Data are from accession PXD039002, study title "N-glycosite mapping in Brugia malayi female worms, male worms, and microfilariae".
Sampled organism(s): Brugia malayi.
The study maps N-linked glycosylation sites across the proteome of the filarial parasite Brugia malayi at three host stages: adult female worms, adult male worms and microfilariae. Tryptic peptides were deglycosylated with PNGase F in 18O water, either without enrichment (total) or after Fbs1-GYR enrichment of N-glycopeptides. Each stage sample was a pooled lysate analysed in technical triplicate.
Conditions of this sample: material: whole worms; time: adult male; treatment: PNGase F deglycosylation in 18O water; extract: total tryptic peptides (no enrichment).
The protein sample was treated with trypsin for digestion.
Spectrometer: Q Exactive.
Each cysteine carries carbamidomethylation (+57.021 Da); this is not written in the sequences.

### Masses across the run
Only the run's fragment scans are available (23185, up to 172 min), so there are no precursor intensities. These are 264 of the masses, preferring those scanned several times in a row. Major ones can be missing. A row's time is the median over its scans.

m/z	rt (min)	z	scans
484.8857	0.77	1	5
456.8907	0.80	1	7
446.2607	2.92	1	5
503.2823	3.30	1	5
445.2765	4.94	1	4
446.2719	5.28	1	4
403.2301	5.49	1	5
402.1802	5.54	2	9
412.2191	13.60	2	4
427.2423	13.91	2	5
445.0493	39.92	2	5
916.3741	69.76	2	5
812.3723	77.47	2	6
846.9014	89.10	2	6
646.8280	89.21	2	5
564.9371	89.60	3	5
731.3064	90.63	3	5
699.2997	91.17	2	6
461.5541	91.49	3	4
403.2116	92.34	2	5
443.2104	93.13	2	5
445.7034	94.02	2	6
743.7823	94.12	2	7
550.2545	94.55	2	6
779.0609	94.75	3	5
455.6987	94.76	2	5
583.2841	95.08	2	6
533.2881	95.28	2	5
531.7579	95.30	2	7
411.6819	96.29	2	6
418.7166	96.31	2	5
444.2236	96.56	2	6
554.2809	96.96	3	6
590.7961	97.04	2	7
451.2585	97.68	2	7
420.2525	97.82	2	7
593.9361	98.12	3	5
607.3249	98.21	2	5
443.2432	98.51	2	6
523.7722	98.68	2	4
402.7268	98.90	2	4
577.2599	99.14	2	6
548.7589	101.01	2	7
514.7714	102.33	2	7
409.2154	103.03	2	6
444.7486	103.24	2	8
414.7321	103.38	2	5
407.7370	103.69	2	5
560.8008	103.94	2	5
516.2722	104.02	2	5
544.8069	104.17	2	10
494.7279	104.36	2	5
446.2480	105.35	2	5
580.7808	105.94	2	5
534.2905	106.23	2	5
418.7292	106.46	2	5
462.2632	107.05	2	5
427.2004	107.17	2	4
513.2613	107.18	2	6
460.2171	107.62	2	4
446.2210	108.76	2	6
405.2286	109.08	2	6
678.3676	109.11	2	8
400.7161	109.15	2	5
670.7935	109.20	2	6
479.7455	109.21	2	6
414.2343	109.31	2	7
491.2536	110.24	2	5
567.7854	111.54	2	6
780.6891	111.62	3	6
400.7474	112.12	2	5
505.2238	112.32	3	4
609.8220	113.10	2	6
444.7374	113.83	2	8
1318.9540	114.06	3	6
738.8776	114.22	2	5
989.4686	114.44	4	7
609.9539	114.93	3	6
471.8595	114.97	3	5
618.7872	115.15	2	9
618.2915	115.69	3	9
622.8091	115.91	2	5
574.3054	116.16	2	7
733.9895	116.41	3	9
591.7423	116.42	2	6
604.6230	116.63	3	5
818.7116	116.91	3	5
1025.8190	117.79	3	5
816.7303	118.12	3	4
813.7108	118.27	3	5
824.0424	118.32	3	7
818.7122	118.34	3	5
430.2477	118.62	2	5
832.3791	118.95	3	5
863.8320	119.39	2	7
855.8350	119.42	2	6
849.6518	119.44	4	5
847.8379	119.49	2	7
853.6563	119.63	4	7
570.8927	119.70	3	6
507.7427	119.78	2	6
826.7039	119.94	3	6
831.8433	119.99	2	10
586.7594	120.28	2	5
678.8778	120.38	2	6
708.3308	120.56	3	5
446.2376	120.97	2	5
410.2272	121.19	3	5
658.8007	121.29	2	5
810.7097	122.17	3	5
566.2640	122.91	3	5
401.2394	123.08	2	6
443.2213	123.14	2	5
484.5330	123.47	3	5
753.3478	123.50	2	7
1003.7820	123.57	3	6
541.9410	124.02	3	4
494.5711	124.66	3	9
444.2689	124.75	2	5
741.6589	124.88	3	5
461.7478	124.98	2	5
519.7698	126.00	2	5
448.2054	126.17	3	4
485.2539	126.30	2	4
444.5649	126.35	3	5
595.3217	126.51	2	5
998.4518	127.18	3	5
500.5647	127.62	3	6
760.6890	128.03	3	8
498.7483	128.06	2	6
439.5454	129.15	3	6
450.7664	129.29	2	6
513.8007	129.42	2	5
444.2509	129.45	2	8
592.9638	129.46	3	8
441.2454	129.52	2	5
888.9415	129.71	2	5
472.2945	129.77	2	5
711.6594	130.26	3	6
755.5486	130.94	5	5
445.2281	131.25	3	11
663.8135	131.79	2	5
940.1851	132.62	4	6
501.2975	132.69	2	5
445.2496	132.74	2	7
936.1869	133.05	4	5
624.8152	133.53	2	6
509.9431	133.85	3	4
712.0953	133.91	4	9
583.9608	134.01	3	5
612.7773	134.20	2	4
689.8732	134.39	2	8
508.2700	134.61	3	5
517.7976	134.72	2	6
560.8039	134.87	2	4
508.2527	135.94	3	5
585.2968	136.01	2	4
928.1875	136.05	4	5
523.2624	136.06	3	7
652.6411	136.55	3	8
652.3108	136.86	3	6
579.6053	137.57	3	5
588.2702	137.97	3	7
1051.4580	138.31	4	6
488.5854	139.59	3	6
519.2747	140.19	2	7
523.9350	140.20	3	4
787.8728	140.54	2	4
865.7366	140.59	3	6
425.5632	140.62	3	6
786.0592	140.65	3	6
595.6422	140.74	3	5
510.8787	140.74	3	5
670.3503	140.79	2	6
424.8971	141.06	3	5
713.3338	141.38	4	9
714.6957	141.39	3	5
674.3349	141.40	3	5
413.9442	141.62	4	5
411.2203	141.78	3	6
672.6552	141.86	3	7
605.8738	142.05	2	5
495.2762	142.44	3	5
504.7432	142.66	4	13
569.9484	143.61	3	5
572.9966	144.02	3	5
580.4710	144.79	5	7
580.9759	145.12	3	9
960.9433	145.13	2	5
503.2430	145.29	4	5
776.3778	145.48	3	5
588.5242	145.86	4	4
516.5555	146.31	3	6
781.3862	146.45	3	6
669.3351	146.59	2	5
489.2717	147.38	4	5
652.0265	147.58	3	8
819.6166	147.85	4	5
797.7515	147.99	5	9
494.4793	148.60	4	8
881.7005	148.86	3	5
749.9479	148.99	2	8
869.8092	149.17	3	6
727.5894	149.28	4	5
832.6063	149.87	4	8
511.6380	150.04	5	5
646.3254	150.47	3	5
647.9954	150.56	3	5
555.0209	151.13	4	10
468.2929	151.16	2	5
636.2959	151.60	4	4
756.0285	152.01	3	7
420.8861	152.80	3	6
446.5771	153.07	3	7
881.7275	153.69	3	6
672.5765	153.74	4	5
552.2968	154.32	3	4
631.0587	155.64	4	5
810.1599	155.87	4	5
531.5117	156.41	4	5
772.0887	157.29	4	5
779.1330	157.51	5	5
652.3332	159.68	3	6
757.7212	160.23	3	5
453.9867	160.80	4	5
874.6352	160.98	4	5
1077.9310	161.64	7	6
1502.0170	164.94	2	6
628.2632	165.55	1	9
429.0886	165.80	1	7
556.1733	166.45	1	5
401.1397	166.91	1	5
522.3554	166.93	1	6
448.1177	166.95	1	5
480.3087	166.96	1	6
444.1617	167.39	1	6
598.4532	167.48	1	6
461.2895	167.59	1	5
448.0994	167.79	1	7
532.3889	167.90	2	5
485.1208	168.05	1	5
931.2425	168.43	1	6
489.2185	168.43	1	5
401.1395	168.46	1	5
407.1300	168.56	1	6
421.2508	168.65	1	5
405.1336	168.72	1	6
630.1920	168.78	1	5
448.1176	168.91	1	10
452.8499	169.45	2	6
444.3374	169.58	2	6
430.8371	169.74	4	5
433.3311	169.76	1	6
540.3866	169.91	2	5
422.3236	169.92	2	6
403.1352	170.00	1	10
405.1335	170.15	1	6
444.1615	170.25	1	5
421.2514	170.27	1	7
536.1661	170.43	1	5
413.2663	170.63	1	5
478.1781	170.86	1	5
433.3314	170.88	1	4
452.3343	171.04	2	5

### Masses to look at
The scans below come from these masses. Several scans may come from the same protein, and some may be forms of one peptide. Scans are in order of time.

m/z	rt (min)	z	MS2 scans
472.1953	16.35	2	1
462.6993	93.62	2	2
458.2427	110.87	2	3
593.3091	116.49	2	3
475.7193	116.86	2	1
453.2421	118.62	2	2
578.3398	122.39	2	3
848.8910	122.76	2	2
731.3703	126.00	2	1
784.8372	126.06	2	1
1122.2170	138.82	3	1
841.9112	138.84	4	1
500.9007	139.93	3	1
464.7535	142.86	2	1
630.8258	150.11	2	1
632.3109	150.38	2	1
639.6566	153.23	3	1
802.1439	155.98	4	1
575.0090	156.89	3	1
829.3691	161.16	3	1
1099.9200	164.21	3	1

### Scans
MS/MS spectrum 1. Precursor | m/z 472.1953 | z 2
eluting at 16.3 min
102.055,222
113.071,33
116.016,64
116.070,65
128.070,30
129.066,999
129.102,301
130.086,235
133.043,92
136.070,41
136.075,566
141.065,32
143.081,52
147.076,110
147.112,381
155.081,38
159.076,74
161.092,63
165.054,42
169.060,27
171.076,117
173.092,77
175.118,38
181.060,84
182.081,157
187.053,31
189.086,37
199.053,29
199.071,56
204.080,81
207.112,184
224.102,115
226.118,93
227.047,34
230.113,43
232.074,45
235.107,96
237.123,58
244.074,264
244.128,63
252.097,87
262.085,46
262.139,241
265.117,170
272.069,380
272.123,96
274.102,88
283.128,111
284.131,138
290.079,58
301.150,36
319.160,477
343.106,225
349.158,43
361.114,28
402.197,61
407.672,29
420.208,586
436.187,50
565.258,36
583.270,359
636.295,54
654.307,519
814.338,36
Call: ECAYTGDK
Confidence: confident
Other contenders: nothing close
Protein: Protein quiver (Bm2228, A0A4E9F650)
Fragment ions:
102.055,a1
129.102,y1-18
130.086,y1-17
133.043,immonium C(cam)
136.075,immonium Y
141.065,TG-18 internal
147.112,y1
159.076,TG internal
204.080,CA-28 internal
207.112,AY-28 internal
232.074,CA internal
235.107,AY internal
237.123,YT-28 internal
244.128,y2-18
262.085,a2
262.139,y2
265.117,YT internal
272.069,b2-18
274.102,TGD internal
290.079,b2
301.150,y3-18
319.160,y3
343.106,b3-18
361.114,b3
402.197,y4-18
407.672,y7^2
420.208,y4
565.258,y5-18
583.270,y5
636.295,y6-18
654.307,y6
814.338,y7

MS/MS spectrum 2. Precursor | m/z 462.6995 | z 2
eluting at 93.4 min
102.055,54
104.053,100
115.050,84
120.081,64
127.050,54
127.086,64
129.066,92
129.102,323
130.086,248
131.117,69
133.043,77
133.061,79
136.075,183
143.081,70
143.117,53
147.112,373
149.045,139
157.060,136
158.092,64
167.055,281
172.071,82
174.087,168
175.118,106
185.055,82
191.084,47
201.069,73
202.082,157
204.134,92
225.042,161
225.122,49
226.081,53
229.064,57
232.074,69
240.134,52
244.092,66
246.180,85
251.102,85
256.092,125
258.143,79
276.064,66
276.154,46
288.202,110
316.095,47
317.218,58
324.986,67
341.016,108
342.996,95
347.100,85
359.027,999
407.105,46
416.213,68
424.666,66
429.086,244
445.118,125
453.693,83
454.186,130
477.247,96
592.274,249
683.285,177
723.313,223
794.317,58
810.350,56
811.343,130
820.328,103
Call: NSMDCAVK
Confidence: confident
Other contenders: nothing close
Protein: a variant or close relative of ADP/ATP translocase (Bm5459, A0A0I9N461)
Fragment ions:
104.053,immonium M
129.102,y1-18
130.086,y1-17
133.043,immonium C(cam)
147.112,y1
174.087,a2
185.055,b2-17
202.082,b2
246.180,y2
316.095,b3-17
317.218,y3
347.100,DCA internal
407.105,MDC internal
453.693,prec-18^2
454.186,prec-17^2
477.247,y4
592.274,y5
723.313,y6
810.350,y7

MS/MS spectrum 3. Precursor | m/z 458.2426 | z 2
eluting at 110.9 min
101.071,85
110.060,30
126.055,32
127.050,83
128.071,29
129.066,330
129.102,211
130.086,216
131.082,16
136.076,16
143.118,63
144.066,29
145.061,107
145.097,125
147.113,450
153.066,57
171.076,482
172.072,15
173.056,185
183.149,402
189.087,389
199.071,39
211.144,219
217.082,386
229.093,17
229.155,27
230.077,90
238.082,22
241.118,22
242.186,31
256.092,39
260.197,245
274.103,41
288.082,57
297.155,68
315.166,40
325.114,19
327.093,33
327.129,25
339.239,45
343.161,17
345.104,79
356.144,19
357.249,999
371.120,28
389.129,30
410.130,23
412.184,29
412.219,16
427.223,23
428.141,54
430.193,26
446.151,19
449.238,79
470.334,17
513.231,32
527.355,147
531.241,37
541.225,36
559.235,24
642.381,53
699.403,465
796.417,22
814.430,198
Call: TDGDGIPLK
Confidence: confident
Other contenders: nothing close
Protein: BMA-AQP-7 (Bma-aqp-7, A0A0K0JHE3)
Fragment ions:
129.102,y1-18
130.086,y1-17
145.061,DG-28 internal
147.113,y1
173.056,DG internal
183.149,IP-28 internal
189.087,a2
199.071,b2-18
211.144,IP internal
217.082,b2
230.077,GDG internal
242.186,y2-18
256.092,b3-18
260.197,y2
274.103,b3
288.082,DGD internal
339.239,y3-18
343.161,GDGI internal
345.104,DGDG internal
357.249,y3
371.120,b4-18
389.129,b4
428.141,b5-18
446.151,b5
449.238,prec-18^2
470.334,y4
527.355,y5
531.241,a6
541.225,b6-18
559.235,b6
642.381,y6
699.403,y7
796.417,y8-18
814.430,y8

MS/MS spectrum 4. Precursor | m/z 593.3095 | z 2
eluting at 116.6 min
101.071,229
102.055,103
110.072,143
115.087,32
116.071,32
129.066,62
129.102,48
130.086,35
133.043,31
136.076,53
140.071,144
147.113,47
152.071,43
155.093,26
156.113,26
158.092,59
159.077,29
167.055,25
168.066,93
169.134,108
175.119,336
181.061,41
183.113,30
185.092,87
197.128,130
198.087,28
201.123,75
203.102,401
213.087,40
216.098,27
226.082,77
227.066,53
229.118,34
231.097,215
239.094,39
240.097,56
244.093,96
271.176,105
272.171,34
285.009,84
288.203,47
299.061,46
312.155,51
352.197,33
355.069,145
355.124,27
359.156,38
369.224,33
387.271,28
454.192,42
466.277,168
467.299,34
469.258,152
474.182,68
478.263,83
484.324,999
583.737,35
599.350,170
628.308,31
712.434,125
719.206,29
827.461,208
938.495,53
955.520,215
Call: TEQDIDPVIR
Confidence: confident
Other contenders: nothing close
Protein: BMA-TTR-48 (bma-ttr-47, A0A0H5SPU8)
Fragment ions:
101.071,immonium Q
102.055,immonium E
158.092,y1-17
169.134,PV-28 internal
175.119,y1
197.128,PV internal
201.123,DI-28 internal
203.102,a2
213.087,b2-18
216.098,QD-28 internal
229.118,DI internal
231.097,b2
244.093,QD internal
271.176,y2-17
288.203,y2
312.155,DPV internal
359.156,b3
387.271,y3
467.299,y4-17
469.258,y8-18^2
474.182,b4
478.263,y8^2
484.324,y4
599.350,y5
712.434,y6
827.461,y7
938.495,y8-17
955.520,y8

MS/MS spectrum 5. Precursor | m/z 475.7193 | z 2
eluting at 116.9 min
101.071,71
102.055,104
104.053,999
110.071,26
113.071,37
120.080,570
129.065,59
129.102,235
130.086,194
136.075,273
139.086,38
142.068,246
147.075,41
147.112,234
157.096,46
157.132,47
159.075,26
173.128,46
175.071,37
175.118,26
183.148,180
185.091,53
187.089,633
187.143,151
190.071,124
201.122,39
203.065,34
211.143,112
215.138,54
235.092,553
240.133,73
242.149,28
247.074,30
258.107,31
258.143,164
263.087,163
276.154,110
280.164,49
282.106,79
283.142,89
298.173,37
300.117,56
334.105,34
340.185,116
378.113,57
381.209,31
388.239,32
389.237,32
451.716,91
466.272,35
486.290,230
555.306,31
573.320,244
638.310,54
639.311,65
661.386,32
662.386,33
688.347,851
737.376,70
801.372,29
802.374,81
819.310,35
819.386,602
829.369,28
Call: MMDSPLEK
Confidence: confident
Other contenders: nothing close
Protein: BMA-AQP-7 (Bma-aqp-7, A0A0K0JHE3)
Fragment ions:
102.055,immonium E
104.053,immonium M
129.102,y1-18
130.086,y1-17
147.112,y1
157.096,SP-28 internal
175.071,DS-28 internal
183.148,PL-28 internal
185.091,SP internal
203.065,DS internal
211.143,PL internal
235.092,a2
247.074,MD internal
258.143,y2-18
263.087,b2
276.154,y2
280.164,SPL-18 internal
282.106,DSP-18 internal
298.173,SPL internal
300.117,DSP internal
334.105,MDS internal
340.185,PLE internal
378.113,b3
389.237,y3
486.290,y4
555.306,y5-18
573.320,y5
688.347,y6
801.372,y7-18
819.386,y7

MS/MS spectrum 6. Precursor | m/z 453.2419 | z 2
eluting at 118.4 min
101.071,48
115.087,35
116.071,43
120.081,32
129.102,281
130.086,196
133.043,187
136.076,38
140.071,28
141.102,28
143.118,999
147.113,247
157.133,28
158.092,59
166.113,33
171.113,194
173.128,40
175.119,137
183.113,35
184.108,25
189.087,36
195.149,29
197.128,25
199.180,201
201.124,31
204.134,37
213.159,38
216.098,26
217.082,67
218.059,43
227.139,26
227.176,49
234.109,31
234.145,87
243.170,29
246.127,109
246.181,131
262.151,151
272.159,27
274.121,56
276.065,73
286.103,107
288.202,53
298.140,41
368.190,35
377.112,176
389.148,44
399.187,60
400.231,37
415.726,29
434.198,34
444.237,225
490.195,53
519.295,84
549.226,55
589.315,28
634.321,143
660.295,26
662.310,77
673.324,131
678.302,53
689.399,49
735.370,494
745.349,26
Call: GLTDCIVK
Confidence: probable
Other contenders: nothing close
Protein: a variant or close relative of ADP/ATP translocase (Bm5459, A0A0I9N461)
Fragment ions:
129.102,y1-18
130.086,y1-17
133.043,immonium C(cam)
143.118,a2
147.113,y1
171.113,b2
189.087,TD-28 internal
213.159,IV internal
217.082,TD internal
246.127,CI-28 internal
246.181,y2
272.159,b3
274.121,CI internal
276.065,DC internal
368.190,y6^2
377.112,TDC internal
389.148,DCI internal
415.726,y7-18^2
444.237,prec-18^2
490.195,LTDC internal
519.295,y4
634.321,y5
735.370,y6

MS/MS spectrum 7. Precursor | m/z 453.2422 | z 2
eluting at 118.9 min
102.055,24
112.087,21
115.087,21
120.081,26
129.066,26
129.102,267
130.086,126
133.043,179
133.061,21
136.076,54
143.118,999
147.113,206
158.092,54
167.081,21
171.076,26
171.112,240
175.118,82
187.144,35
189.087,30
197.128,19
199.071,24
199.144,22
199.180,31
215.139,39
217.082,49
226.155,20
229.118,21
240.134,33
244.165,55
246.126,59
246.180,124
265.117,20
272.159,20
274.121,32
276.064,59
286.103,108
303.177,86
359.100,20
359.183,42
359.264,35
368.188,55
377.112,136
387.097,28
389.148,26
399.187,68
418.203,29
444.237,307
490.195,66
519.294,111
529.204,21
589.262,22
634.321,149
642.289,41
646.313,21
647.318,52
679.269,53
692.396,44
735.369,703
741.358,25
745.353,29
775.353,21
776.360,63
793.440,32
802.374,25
The same precursor as scan 6. The peaks in common include scan 6's b2, b3, y1, y2, y4, y5, y6 and y6^2.
Call: GLTDCIVK
Confidence: confident
Other contenders: nothing close
Protein: a variant or close relative of ADP/ATP translocase (Bm5459, A0A0I9N461)
Fragment ions:
129.102,y1-18
130.086,y1-17
133.043,immonium C(cam)
143.118,a2
147.113,y1
171.112,b2
187.144,LT-28 internal
189.087,TD-28 internal
197.128,LT-18 internal
199.071,TD-18 internal
215.139,LT internal
217.082,TD internal
244.165,a3
246.126,CI-28 internal
246.180,y2
272.159,b3
274.121,CI internal
276.064,DC internal
359.100,TDC-18 internal
359.183,y6-18^2
359.264,y3
368.188,y6^2
377.112,TDC internal
389.148,DCI internal
444.237,prec-18^2
490.195,LTDC internal
519.294,y4
529.204,b5-18
634.321,y5
642.289,b6-18
735.369,y6
741.358,b7-18
Probably co-isolated: KEIDDGAR (2+, m/z 452.23): y1 175.118, y3 303.177, y4 418.203, y6 646.313, y7 775.353

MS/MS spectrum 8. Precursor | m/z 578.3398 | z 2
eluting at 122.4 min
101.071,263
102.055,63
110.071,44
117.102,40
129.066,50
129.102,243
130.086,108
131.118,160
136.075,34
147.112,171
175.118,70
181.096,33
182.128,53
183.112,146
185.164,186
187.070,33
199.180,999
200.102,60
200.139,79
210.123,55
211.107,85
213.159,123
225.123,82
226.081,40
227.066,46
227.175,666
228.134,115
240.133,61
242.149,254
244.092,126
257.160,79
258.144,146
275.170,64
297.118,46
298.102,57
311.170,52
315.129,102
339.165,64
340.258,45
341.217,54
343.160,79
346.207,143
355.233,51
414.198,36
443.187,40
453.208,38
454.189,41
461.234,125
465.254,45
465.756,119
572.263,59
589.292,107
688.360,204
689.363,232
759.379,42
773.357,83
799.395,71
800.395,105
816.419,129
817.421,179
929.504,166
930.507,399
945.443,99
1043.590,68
Call: ILLQVQDAQK
Confidence: confident
Other contenders: nothing close
Protein: a variant or close relative of ADP/ATP translocase (Bm5459, A0A0I9N461)
Fragment ions:
101.071,immonium Q
129.102,y1-18
130.086,y1-17
147.112,y1
187.070,DA internal
199.180,a2
200.102,AQ internal
200.139,QV-28 internal
227.175,b2
228.134,QV internal
242.149,LQ internal
244.092,QD internal
257.160,y2-18
258.144,y2-17
275.170,y2
315.129,QDA internal
340.258,b3
341.217,LQV internal
343.160,VQD internal
346.207,y3
355.233,LLQ internal
414.198,VQDA internal
443.187,QDAQ internal
461.234,y4
465.254,y8^2
572.263,y5-17
589.292,y5
688.360,y6
799.395,y7-17
816.419,y7
929.504,y8

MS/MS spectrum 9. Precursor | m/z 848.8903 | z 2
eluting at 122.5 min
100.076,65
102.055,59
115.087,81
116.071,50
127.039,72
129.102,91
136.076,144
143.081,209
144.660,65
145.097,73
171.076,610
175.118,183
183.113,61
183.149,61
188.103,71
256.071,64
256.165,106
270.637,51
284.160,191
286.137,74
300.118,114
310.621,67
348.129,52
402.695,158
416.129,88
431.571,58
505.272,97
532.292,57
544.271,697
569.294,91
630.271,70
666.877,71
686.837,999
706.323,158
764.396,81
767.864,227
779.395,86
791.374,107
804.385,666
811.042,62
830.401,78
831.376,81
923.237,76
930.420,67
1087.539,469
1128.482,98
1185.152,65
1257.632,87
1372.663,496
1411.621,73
Call: unidentified

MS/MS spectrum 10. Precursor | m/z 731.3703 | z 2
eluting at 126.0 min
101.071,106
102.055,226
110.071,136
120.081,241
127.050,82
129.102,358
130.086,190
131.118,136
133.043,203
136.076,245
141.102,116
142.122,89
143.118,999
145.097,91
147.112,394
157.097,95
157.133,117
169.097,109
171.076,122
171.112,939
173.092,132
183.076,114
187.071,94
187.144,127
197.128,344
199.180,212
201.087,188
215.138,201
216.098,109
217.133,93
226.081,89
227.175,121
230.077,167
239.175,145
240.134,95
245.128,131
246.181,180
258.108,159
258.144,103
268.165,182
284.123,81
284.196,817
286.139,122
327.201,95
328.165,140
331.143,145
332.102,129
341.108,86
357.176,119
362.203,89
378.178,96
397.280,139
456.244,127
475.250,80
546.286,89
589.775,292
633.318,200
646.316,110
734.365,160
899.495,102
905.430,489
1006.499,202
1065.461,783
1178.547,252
Call: GILLCGNTSANDVK
Confidence: confident
Other contenders: nothing close
Protein: BMA-TTR-48 (bma-ttr-47, A0A0H5SPU8)
Fragment ions:
129.102,y1-18
130.086,y1-17
133.043,immonium C(cam)
143.118,a2
147.112,y1
171.112,b2
199.180,IL-28 internal
216.098,NT internal
227.175,IL internal
230.077,ND internal
246.181,y2
284.196,b3
331.143,LCG internal
332.102,CGN internal
397.280,b4
475.250,y4
546.286,y5
589.775,y11^2
633.318,y6
646.316,y12^2
734.365,y7
905.430,y9
1065.461,y10
1178.547,y11

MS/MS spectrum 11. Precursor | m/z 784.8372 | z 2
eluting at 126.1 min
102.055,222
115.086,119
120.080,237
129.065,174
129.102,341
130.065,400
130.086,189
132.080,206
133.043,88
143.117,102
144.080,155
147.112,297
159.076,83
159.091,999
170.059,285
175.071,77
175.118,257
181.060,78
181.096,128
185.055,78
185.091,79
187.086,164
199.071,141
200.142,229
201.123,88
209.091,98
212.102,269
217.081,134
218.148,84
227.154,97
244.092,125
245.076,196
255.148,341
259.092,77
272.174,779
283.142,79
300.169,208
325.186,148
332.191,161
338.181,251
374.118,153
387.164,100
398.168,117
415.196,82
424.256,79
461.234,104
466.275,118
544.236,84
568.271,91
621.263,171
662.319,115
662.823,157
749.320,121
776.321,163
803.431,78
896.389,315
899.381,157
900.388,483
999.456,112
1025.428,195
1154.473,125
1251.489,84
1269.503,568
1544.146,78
Call: WLDEEFQCENAK
Confidence: confident
Other contenders: nothing close
Protein: NUC domain-containing protein (Bm1593, A0A4E9FR75)
Fragment ions:
102.055,immonium E
120.080,immonium F
129.102,y1-18
130.086,y1-17
133.043,immonium C(cam)
147.112,y1
159.091,immonium W
201.123,y2-17
217.081,DE-28 internal
218.148,y2
244.092,EN internal
245.076,DE internal
259.092,EE internal
272.174,a2
300.169,b2
332.191,y3
374.118,DEE internal
415.196,b3
461.234,y4
544.236,b4
621.263,y5
749.320,y6
776.321,prec-17^2
896.389,y7
1025.428,y8
1154.473,y9
1251.489,y10-18
1269.503,y10

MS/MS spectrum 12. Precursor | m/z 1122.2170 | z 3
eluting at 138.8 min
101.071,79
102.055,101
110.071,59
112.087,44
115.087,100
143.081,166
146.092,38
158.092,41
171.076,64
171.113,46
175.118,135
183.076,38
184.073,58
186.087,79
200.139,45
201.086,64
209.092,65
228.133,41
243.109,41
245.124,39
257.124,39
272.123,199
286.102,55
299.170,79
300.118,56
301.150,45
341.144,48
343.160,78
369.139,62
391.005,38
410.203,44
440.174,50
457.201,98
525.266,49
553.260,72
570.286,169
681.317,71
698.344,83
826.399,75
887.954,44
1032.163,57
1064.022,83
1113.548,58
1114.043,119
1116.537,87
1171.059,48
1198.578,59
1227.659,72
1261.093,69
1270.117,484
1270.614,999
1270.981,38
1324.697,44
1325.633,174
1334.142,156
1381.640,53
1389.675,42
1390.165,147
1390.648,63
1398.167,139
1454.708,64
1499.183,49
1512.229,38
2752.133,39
Call: AAEANLQQPTDTSTYSSSERPNELLTQAVSR
Confidence: probable
Other contenders: nothing close
Protein: Bm9217 (Bm9217, A0A0K0JYI1)
Fragment ions:
101.071,immonium Q
102.055,immonium E
112.087,immonium R-17
115.087,a2
143.081,b2
158.092,y1-17
171.113,AV internal
175.118,y1
183.076,AE-18 internal
186.087,AN internal
200.139,NL-28 internal
201.086,AE internal
228.133,NL internal
245.124,y2-17
257.124,QQ internal
272.123,b3
299.170,ANL internal
301.150,TQA internal
341.144,PNE internal
343.160,b4
440.174,b5-17
457.201,b5
553.260,b6-17
570.286,b6
681.317,b7-17
698.344,b7
826.399,b8
1113.548,y20^2
1114.043,y20^2 isotope
1116.537,prec-17^3
1171.059,y21^2
1227.659,y11
1261.093,y23-18^2
1270.117,y23^2
1270.614,y23^2 isotope
1325.633,y24-17^2
1334.142,y24^2
1398.167,y25^2
1454.708,y26^2

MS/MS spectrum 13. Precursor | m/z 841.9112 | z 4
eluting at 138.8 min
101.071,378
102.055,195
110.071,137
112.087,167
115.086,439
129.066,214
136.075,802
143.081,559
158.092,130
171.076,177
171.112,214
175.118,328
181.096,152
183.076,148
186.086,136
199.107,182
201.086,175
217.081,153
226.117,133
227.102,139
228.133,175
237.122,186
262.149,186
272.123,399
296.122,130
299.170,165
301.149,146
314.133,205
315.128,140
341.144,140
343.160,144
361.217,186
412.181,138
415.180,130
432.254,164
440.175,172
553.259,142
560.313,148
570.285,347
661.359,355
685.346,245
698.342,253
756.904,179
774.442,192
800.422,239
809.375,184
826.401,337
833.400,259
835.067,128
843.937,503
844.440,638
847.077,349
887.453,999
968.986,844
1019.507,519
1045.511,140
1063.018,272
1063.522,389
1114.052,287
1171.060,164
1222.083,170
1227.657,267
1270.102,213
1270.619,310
The same neutral mass as scan 12, in a different charge state and at about the same time. The peaks in common include scan 12's b4, b6, b7, b8, y1, y11, y21^2 and y23^2.
Call: AAEANLQQPTDTSTYSSSERPNELLTQAVSR
Confidence: confident
Other contenders: nothing close
Protein: Bm9217 (Bm9217, A0A0K0JYI1)
Fragment ions:
101.071,immonium Q
102.055,immonium E
112.087,immonium R-17
115.086,a2
136.075,immonium Y
143.081,b2
158.092,y1-17
171.112,AV internal
175.118,y1
181.096,PT-18 internal
183.076,AE-18 internal
186.086,AN internal
199.107,PT internal
201.086,AE internal
217.081,TD internal
226.117,QP internal
228.133,NL internal
262.149,y2
272.123,b3
296.122,PTD-18 internal
299.170,ANL internal
301.149,TQA internal
314.133,PTD internal
315.128,EAN internal
341.144,PNE internal
343.160,b4
361.217,y3
415.180,PTDT internal
432.254,y4
440.175,b5-17
553.259,b6-17
560.313,y5
570.285,b6
661.359,y6
698.342,b7
756.904,y13^2
774.442,y7
800.422,y14^2
809.375,b8-17
826.401,b8
843.937,y15^2
844.440,y15^2 isotope
847.077,y23^3
887.453,y16^2
968.986,y17^2
1019.507,y18^2
1063.018,y19^2
1063.522,y19^2 isotope
1171.060,y21^2
1227.657,y11
1270.102,y23^2

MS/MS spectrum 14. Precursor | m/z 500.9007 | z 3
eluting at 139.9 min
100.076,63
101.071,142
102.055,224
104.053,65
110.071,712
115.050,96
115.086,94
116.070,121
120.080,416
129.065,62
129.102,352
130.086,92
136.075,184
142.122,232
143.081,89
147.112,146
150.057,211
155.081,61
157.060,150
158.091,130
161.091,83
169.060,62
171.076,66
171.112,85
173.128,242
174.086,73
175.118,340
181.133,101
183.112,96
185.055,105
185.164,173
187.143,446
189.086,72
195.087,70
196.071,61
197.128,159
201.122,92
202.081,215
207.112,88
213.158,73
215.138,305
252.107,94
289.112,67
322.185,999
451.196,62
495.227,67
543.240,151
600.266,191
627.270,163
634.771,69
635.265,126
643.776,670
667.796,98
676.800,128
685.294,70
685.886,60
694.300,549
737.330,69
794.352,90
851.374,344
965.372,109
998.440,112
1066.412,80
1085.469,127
Call: ITSNSFGGHYDFR
Confidence: confident
Other contenders: nothing close
Protein: Bm9217 (Bm9217, A0A0K0JYI1)
Fragment ions:
110.071,immonium H
115.050,GG internal
120.080,immonium F
136.075,immonium Y
158.091,y1-17
161.091,TS-28 internal
171.076,TS-18 internal
174.086,SN-28 internal
175.118,y1
187.143,a2
189.086,TS internal
195.087,GH internal
197.128,b2-18
202.081,SN internal
215.138,b2
252.107,GGH internal
289.112,SNS internal
322.185,y2
495.227,prec-17^3
543.240,y9^2
634.771,y11-18^2
635.265,y11-17^2
643.776,y11^2
685.294,y12-18^2
694.300,y12^2
737.330,y5
794.352,y6
851.374,y7
998.440,y8
1085.469,y9

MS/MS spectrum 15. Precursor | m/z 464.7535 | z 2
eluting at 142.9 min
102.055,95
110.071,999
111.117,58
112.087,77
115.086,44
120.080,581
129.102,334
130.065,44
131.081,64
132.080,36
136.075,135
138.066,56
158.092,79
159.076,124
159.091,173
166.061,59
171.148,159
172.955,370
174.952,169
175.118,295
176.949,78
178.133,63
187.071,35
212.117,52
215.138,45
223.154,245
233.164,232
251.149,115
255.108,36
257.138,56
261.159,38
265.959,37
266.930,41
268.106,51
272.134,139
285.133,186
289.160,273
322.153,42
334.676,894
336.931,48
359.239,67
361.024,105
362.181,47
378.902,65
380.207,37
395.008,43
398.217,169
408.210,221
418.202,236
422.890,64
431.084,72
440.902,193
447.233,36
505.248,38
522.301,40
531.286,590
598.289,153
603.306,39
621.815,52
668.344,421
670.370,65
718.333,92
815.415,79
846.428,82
Call: IFHIENR
Confidence: confident
Other contenders: nothing close
Protein: BMA-AQP-7 (Bma-aqp-7, A0A0K0JHE3)
Fragment ions:
102.055,immonium E
110.071,immonium H
112.087,immonium R-17
120.080,immonium F
158.092,y1-17
175.118,y1
223.154,HI-28 internal
233.164,a2
251.149,HI internal
257.138,y4-18^2
261.159,b2
272.134,y2-17
285.133,FH internal
289.160,y2
334.676,y5^2
380.207,b3-18
398.217,b3
408.210,y6^2
418.202,y3
531.286,y4
668.344,y5
815.415,y6
Probably co-isolated: VVWYKDEDAIR (3+, m/z 465.24): y3 359.239, y5 603.306, y6 718.333, y7 846.428

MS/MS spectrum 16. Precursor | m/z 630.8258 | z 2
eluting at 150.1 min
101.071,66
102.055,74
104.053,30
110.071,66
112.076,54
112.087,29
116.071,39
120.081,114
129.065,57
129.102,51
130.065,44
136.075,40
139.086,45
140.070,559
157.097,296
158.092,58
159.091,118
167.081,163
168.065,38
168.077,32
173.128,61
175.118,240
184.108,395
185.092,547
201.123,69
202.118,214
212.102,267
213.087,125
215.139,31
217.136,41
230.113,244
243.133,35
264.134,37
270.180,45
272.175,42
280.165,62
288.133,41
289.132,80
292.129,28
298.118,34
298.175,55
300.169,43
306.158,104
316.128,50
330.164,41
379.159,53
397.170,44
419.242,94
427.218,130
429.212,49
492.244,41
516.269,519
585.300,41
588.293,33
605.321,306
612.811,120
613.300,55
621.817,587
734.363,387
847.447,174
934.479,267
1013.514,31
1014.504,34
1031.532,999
Call: QTPSIEWLMR
Confidence: confident
Other contenders: nothing close
Protein: Bm7847 (Bm7847, A0A1I9GBQ3)
Fragment ions:
101.071,a1
102.055,immonium E
104.053,immonium M
112.087,immonium R-17
157.097,PS-28 internal
158.092,y1-17
159.091,immonium W
167.081,PS-18 internal
173.128,SI-28 internal
175.118,y1
185.092,PS internal
201.123,SI internal
202.118,a2
212.102,b2-18
213.087,b2-17
215.139,IE-28 internal
230.113,b2
243.133,IE internal
272.175,WL-28 internal
280.165,PSI-18 internal
288.133,EW-28 internal
289.132,y2-17
298.118,EW-18 internal
298.175,PSI internal
300.169,WL internal
306.158,y2
316.128,EW internal
330.164,SIE internal
397.170,b4-17
419.242,y3
427.218,PSIE internal
429.212,IEW internal
516.269,y8^2
588.293,y4-17
605.321,y4
613.300,PSIEW internal
621.817,prec-18^2
734.363,y5
847.447,y6
934.479,y7
1013.514,y8-18
1014.504,y8-17
1031.532,y8

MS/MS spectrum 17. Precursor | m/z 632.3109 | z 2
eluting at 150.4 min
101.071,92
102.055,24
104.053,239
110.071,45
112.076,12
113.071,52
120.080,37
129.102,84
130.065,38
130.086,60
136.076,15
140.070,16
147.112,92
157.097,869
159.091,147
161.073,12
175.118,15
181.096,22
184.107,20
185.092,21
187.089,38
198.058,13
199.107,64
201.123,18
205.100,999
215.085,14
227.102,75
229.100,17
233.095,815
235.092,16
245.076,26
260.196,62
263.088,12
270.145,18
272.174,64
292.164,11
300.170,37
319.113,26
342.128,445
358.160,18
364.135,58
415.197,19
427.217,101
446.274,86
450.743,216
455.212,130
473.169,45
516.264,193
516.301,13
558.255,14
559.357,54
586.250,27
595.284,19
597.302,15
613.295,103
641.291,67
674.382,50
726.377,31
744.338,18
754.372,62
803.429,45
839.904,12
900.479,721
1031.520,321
Call: TMMPEDLWLK
Confidence: confident
Other contenders: nothing close
Protein: NUC domain-containing protein (Bm1593, A0A4E9FR75)
Fragment ions:
102.055,immonium E
104.053,immonium M
129.102,y1-18
130.086,y1-17
147.112,y1
159.091,immonium W
199.107,PE-28 internal
205.100,a2
215.085,b2-18
227.102,PE internal
229.100,MP internal
233.095,b2
235.092,MM-28 internal
245.076,ED internal
260.196,y2
263.088,MM internal
272.174,LW-28 internal
300.170,LW internal
342.128,PED internal
358.160,EDL internal
364.135,b3
415.197,DLW internal
446.274,y3
450.743,y7^2
455.212,PEDL internal
473.169,MPED internal
516.264,y8^2
559.357,y4
641.291,PEDLW internal
674.382,y5
754.372,PEDLWL internal
803.429,y6
900.479,y7
1031.520,y8

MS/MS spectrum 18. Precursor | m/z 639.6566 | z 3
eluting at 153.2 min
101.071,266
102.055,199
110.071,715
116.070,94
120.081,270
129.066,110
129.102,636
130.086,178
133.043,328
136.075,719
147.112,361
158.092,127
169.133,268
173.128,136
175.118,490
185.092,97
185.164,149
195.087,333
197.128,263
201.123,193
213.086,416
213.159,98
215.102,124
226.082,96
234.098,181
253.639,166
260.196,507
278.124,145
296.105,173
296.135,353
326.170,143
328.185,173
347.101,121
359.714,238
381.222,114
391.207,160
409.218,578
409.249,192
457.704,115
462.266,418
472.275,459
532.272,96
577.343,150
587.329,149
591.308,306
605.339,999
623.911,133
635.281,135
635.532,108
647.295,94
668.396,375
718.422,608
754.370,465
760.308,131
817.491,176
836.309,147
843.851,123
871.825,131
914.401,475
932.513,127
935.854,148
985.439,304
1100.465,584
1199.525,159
Call: HGTLPVLVDACYESSIR
Confidence: confident
Other contenders: nothing close
Protein: SURF1-like protein (bma-sft-1.2, A0A0H5RZR0)
Fragment ions:
102.055,immonium E
110.071,immonium H
133.043,immonium C(cam)
136.075,immonium Y
158.092,y1-17
169.133,PV-28 internal
173.128,SI-28 internal
175.118,y1
185.164,VL-28 internal
195.087,b2
197.128,PV internal
201.123,SI internal
213.159,VL internal
215.102,VD internal
253.639,b5^2
278.124,b3-18
296.135,b3
328.185,LVD internal
347.101,DAC internal
359.714,b7^2
381.222,a4
391.207,b4-18
409.218,b4
409.249,b8^2
457.704,y7^2
462.266,y4
577.343,a6
587.329,b6-18
591.308,y5
605.339,b6
718.422,b7
754.370,y6
817.491,b8
914.401,y7
932.513,b9
985.439,y8
1100.465,y9
1199.525,y10

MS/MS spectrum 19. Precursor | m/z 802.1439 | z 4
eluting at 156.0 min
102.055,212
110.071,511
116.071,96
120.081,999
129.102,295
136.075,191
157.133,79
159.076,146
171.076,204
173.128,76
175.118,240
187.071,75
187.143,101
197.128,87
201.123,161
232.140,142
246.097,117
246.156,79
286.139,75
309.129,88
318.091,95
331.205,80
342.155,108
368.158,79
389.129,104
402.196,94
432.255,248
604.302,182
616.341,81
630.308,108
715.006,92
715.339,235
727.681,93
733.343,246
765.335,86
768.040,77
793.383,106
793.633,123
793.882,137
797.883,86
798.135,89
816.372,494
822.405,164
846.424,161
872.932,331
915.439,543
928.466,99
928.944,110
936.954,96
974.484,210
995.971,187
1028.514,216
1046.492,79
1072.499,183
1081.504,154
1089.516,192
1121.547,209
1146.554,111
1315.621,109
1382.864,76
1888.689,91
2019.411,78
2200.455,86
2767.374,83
Call: KASDDIGEVLSTN[Deamidated]QTTLNGHFQIEGDTVGR as its M+2 isotope
Confidence: probable
Other contenders: nothing close
Protein: BMA-TTR-48 (bma-ttr-47, A0A0H5SPU8)
Fragment ions:
102.055,immonium E
110.071,immonium H
120.081,immonium F
159.076,AS internal
173.128,LS-28 internal
175.118,y1
187.071,GE internal
201.123,LS internal
232.140,y2
286.139,DIG internal
309.129,NGH internal
318.091,SDD internal
331.205,y3
342.155,GHF internal
389.129,ASDD internal
402.196,b4
432.255,y4
604.302,y6
630.308,b6
715.339,y13^2
733.343,y7
816.372,b8
822.405,y15^2
846.424,y8
872.932,y16^2
915.439,b9
936.954,y17^2
974.484,y9
1028.514,b10
1121.547,y10
1315.621,y12

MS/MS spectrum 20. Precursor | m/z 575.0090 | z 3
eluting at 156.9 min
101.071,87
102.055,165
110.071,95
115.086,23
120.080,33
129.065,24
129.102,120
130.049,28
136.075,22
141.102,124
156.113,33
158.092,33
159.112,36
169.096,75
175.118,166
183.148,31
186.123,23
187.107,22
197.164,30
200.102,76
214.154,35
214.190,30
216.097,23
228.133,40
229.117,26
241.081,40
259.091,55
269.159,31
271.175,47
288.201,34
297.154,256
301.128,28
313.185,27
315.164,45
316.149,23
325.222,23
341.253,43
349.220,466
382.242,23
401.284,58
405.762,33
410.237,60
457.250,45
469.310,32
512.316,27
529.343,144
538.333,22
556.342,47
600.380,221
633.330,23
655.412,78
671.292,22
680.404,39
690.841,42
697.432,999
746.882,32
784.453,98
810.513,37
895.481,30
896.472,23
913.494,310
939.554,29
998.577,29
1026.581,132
Call: KIVQSVEELPAQIIR
Confidence: confident
Other contenders: nothing close
Protein: Protein quiver (Bm2228, A0A4E9F650)
Fragment ions:
101.071,immonium Q
102.055,immonium E
141.102,PA-28 internal
158.092,y1-17
159.112,SV-28 internal
169.096,PA internal
175.118,y1
187.107,SV internal
200.102,AQ internal
214.190,a2
216.097,QS internal
228.133,VQ internal
229.117,VE internal
241.081,EE-18 internal
259.091,EE internal
271.175,y2-17
288.201,y2
297.154,PAQ internal
313.185,AQI internal
315.164,VQS internal
316.149,SVE internal
341.253,b3
349.220,y6^2
401.284,y3
405.762,y7^2
410.237,LPAQ internal
457.250,b8^2
469.310,b4
512.316,y4-17
529.343,y4
538.333,b5-18
556.342,b5
600.380,y5
655.412,b6
680.404,y6-17
697.432,y6
784.453,b7
810.513,y7
895.481,b8-18
896.472,b8-17
913.494,b8
939.554,y8
998.577,a9
1026.581,b9

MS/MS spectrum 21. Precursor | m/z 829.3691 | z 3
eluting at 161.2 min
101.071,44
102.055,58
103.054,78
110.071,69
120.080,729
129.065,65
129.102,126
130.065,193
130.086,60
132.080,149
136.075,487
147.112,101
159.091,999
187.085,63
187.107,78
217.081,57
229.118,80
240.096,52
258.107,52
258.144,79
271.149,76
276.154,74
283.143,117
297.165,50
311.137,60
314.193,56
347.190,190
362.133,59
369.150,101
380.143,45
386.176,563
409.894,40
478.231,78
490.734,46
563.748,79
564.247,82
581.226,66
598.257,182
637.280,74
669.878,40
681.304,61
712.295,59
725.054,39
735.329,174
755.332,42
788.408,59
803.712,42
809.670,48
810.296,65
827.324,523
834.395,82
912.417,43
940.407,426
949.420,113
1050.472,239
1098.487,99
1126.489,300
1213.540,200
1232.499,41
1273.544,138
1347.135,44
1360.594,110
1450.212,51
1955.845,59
Call: RNDPDNDLWFYTDVEQMAEK
Confidence: confident
Other contenders: nothing close
Protein: SURF1-like protein (bma-sft-1.2, A0A0H5RZR0)
Fragment ions:
101.071,immonium Q
102.055,immonium E
120.080,immonium F
129.102,y1-18
130.086,y1-17
136.075,immonium Y
147.112,y1
159.091,immonium W
217.081,TD internal
229.118,DL internal
240.096,EQ-18 internal
258.107,EQ internal
258.144,y2-18
271.149,b2
276.154,y2
283.143,FY-28 internal
311.137,FY internal
347.190,y3
362.133,YTD-18 internal
369.150,b3-17
380.143,YTD internal
386.176,b3
478.231,y4
563.748,b9^2
564.247,b9^2 isotope
581.226,b5-17
598.257,b5
637.280,b10^2
712.295,b6
735.329,y6
810.296,b7-17
827.324,b7
834.395,y7
912.417,a8
940.407,b8
949.420,y8
1050.472,y9
1098.487,a9
1126.489,b9
1213.540,y10
1273.544,b10
1360.594,y11

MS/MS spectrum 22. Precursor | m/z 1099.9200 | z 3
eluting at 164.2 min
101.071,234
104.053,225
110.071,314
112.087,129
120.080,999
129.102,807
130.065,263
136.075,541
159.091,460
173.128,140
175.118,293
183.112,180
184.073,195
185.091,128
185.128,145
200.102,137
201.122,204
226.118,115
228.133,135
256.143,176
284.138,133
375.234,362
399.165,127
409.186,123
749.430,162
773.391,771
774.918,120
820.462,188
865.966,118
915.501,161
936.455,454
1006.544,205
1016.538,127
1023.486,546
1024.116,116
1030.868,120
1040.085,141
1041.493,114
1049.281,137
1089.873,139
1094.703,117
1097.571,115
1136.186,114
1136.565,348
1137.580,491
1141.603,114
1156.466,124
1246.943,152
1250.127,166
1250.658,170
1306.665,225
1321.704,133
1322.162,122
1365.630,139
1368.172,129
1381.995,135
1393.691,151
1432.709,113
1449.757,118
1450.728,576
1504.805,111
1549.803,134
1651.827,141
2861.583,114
Call: KLNFFVAWMIAQVVTVGSGILSYPWDTVR
Confidence: confident
Other contenders: nothing close
Protein: ADP/ATP translocase (Bm5459, A0A0I9N461)
Fragment ions:
101.071,immonium Q
104.053,immonium M
112.087,immonium R-17
120.080,immonium F
136.075,immonium Y
159.091,immonium W
173.128,VT-28 internal
175.118,y1
183.112,VT-18 internal
185.128,IA internal
200.102,AQ internal
201.122,VT internal
228.133,LN internal
256.143,PW-28 internal
284.138,PW internal
375.234,y3
399.165,PWD internal
409.186,NFF internal
749.430,b6
773.391,y6
774.918,b13^2
820.462,b7
865.966,b15-18^2
915.501,b16-18^2
936.455,y7
1006.544,b8
1016.538,b19-17^2
1023.486,y8
1136.565,y9
1137.580,b9
1250.658,b10
1306.665,y11
1321.704,b11
1393.691,y12
1432.709,y13-18
1449.757,b12
1450.728,y13
1549.803,y14

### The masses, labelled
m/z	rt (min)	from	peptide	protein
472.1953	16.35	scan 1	ECAYTGDK	Protein quiver (A0A4E9F650)
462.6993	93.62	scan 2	NSMDCAVK	a variant or close relative of ADP/ATP translocase (A0A0I9N461)
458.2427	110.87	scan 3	TDGDGIPLK	Bma-aqp-7
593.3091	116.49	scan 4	TEQDIDPVIR	bma-ttr-47
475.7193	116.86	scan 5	MMDSPLEK	Bma-aqp-7
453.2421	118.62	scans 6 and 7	GLTDCIVK	a variant or close relative of ADP/ATP translocase (A0A0I9N461)
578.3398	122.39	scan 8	ILLQVQDAQK	a variant or close relative of ADP/ATP translocase (A0A0I9N461)
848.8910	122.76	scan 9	no label	-
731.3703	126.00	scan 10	GILLCGNTSANDVK	bma-ttr-47
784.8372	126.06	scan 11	WLDEEFQCENAK	NUC domain-containing protein (A0A4E9FR75)
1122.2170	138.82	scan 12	AAEANLQQPTDTSTYSSSERPNELLTQAVSR	Bm9217 (A0A0K0JYI1)
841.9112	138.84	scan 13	AAEANLQQPTDTSTYSSSERPNELLTQAVSR	Bm9217 (A0A0K0JYI1)
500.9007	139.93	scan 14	ITSNSFGGHYDFR	Bm9217 (A0A0K0JYI1)
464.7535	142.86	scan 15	IFHIENR	Bma-aqp-7
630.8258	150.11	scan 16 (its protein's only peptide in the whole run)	QTPSIEWLMR	Bm7847 (A0A1I9GBQ3) (rests on one peptide)
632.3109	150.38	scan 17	TMMPEDLWLK	NUC domain-containing protein (A0A4E9FR75)
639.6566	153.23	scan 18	HGTLPVLVDACYESSIR	bma-sft-1.2
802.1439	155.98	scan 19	KASDDIGEVLSTN[Deamidated]QTTLNGHFQIEGDTVGR as its M+2 isotope	bma-ttr-47
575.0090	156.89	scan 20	KIVQSVEELPAQIIR	Protein quiver (A0A4E9F650)
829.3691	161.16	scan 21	RNDPDNDLWFYTDVEQMAEK	bma-sft-1.2
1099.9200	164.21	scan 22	KLNFFVAWMIAQVVTVGSGILSYPWDTVR	ADP/ATP translocase (A0A0I9N461)

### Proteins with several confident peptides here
- Scans 1 and 20: 2 peptides of Protein quiver (Bm2228, A0A4E9F650). These scans cover residues 79-101 of its 159 residues.
- Scans 2, 6, 7, 8 and 22: 4 peptides of ADP/ATP translocase (Bm5459, A0A0I9N461) or of its close relatives.
- Scans 3, 5 and 15: 3 peptides of BMA-AQP-7 (Bma-aqp-7, A0A0K0JHE3). These scans cover residues 1-8, 12-18 and 279-287 of its 292 residues.
- Scans 4, 10 and 19: 3 peptides of BMA-TTR-48 (bma-ttr-47, A0A0H5SPU8). These scans cover residues 34-47 and 53-92 of its 154 residues.
- Scans 11 and 17: 2 peptides of NUC domain-containing protein (Bm1593, A0A4E9FR75). These scans cover residues 597-608 and 673-682 of its 687 residues.
- Scans 12, 13 and 14: 2 peptides of Bm9217 (Bm9217, A0A0K0JYI1). These scans cover residues 25-55 and 87-99 of its 184 residues.
- Scans 18 and 21: 2 peptides of SURF1-like protein (bma-sft-1.2, A0A0H5RZR0). These scans cover residues 217-253 of its 289 residues.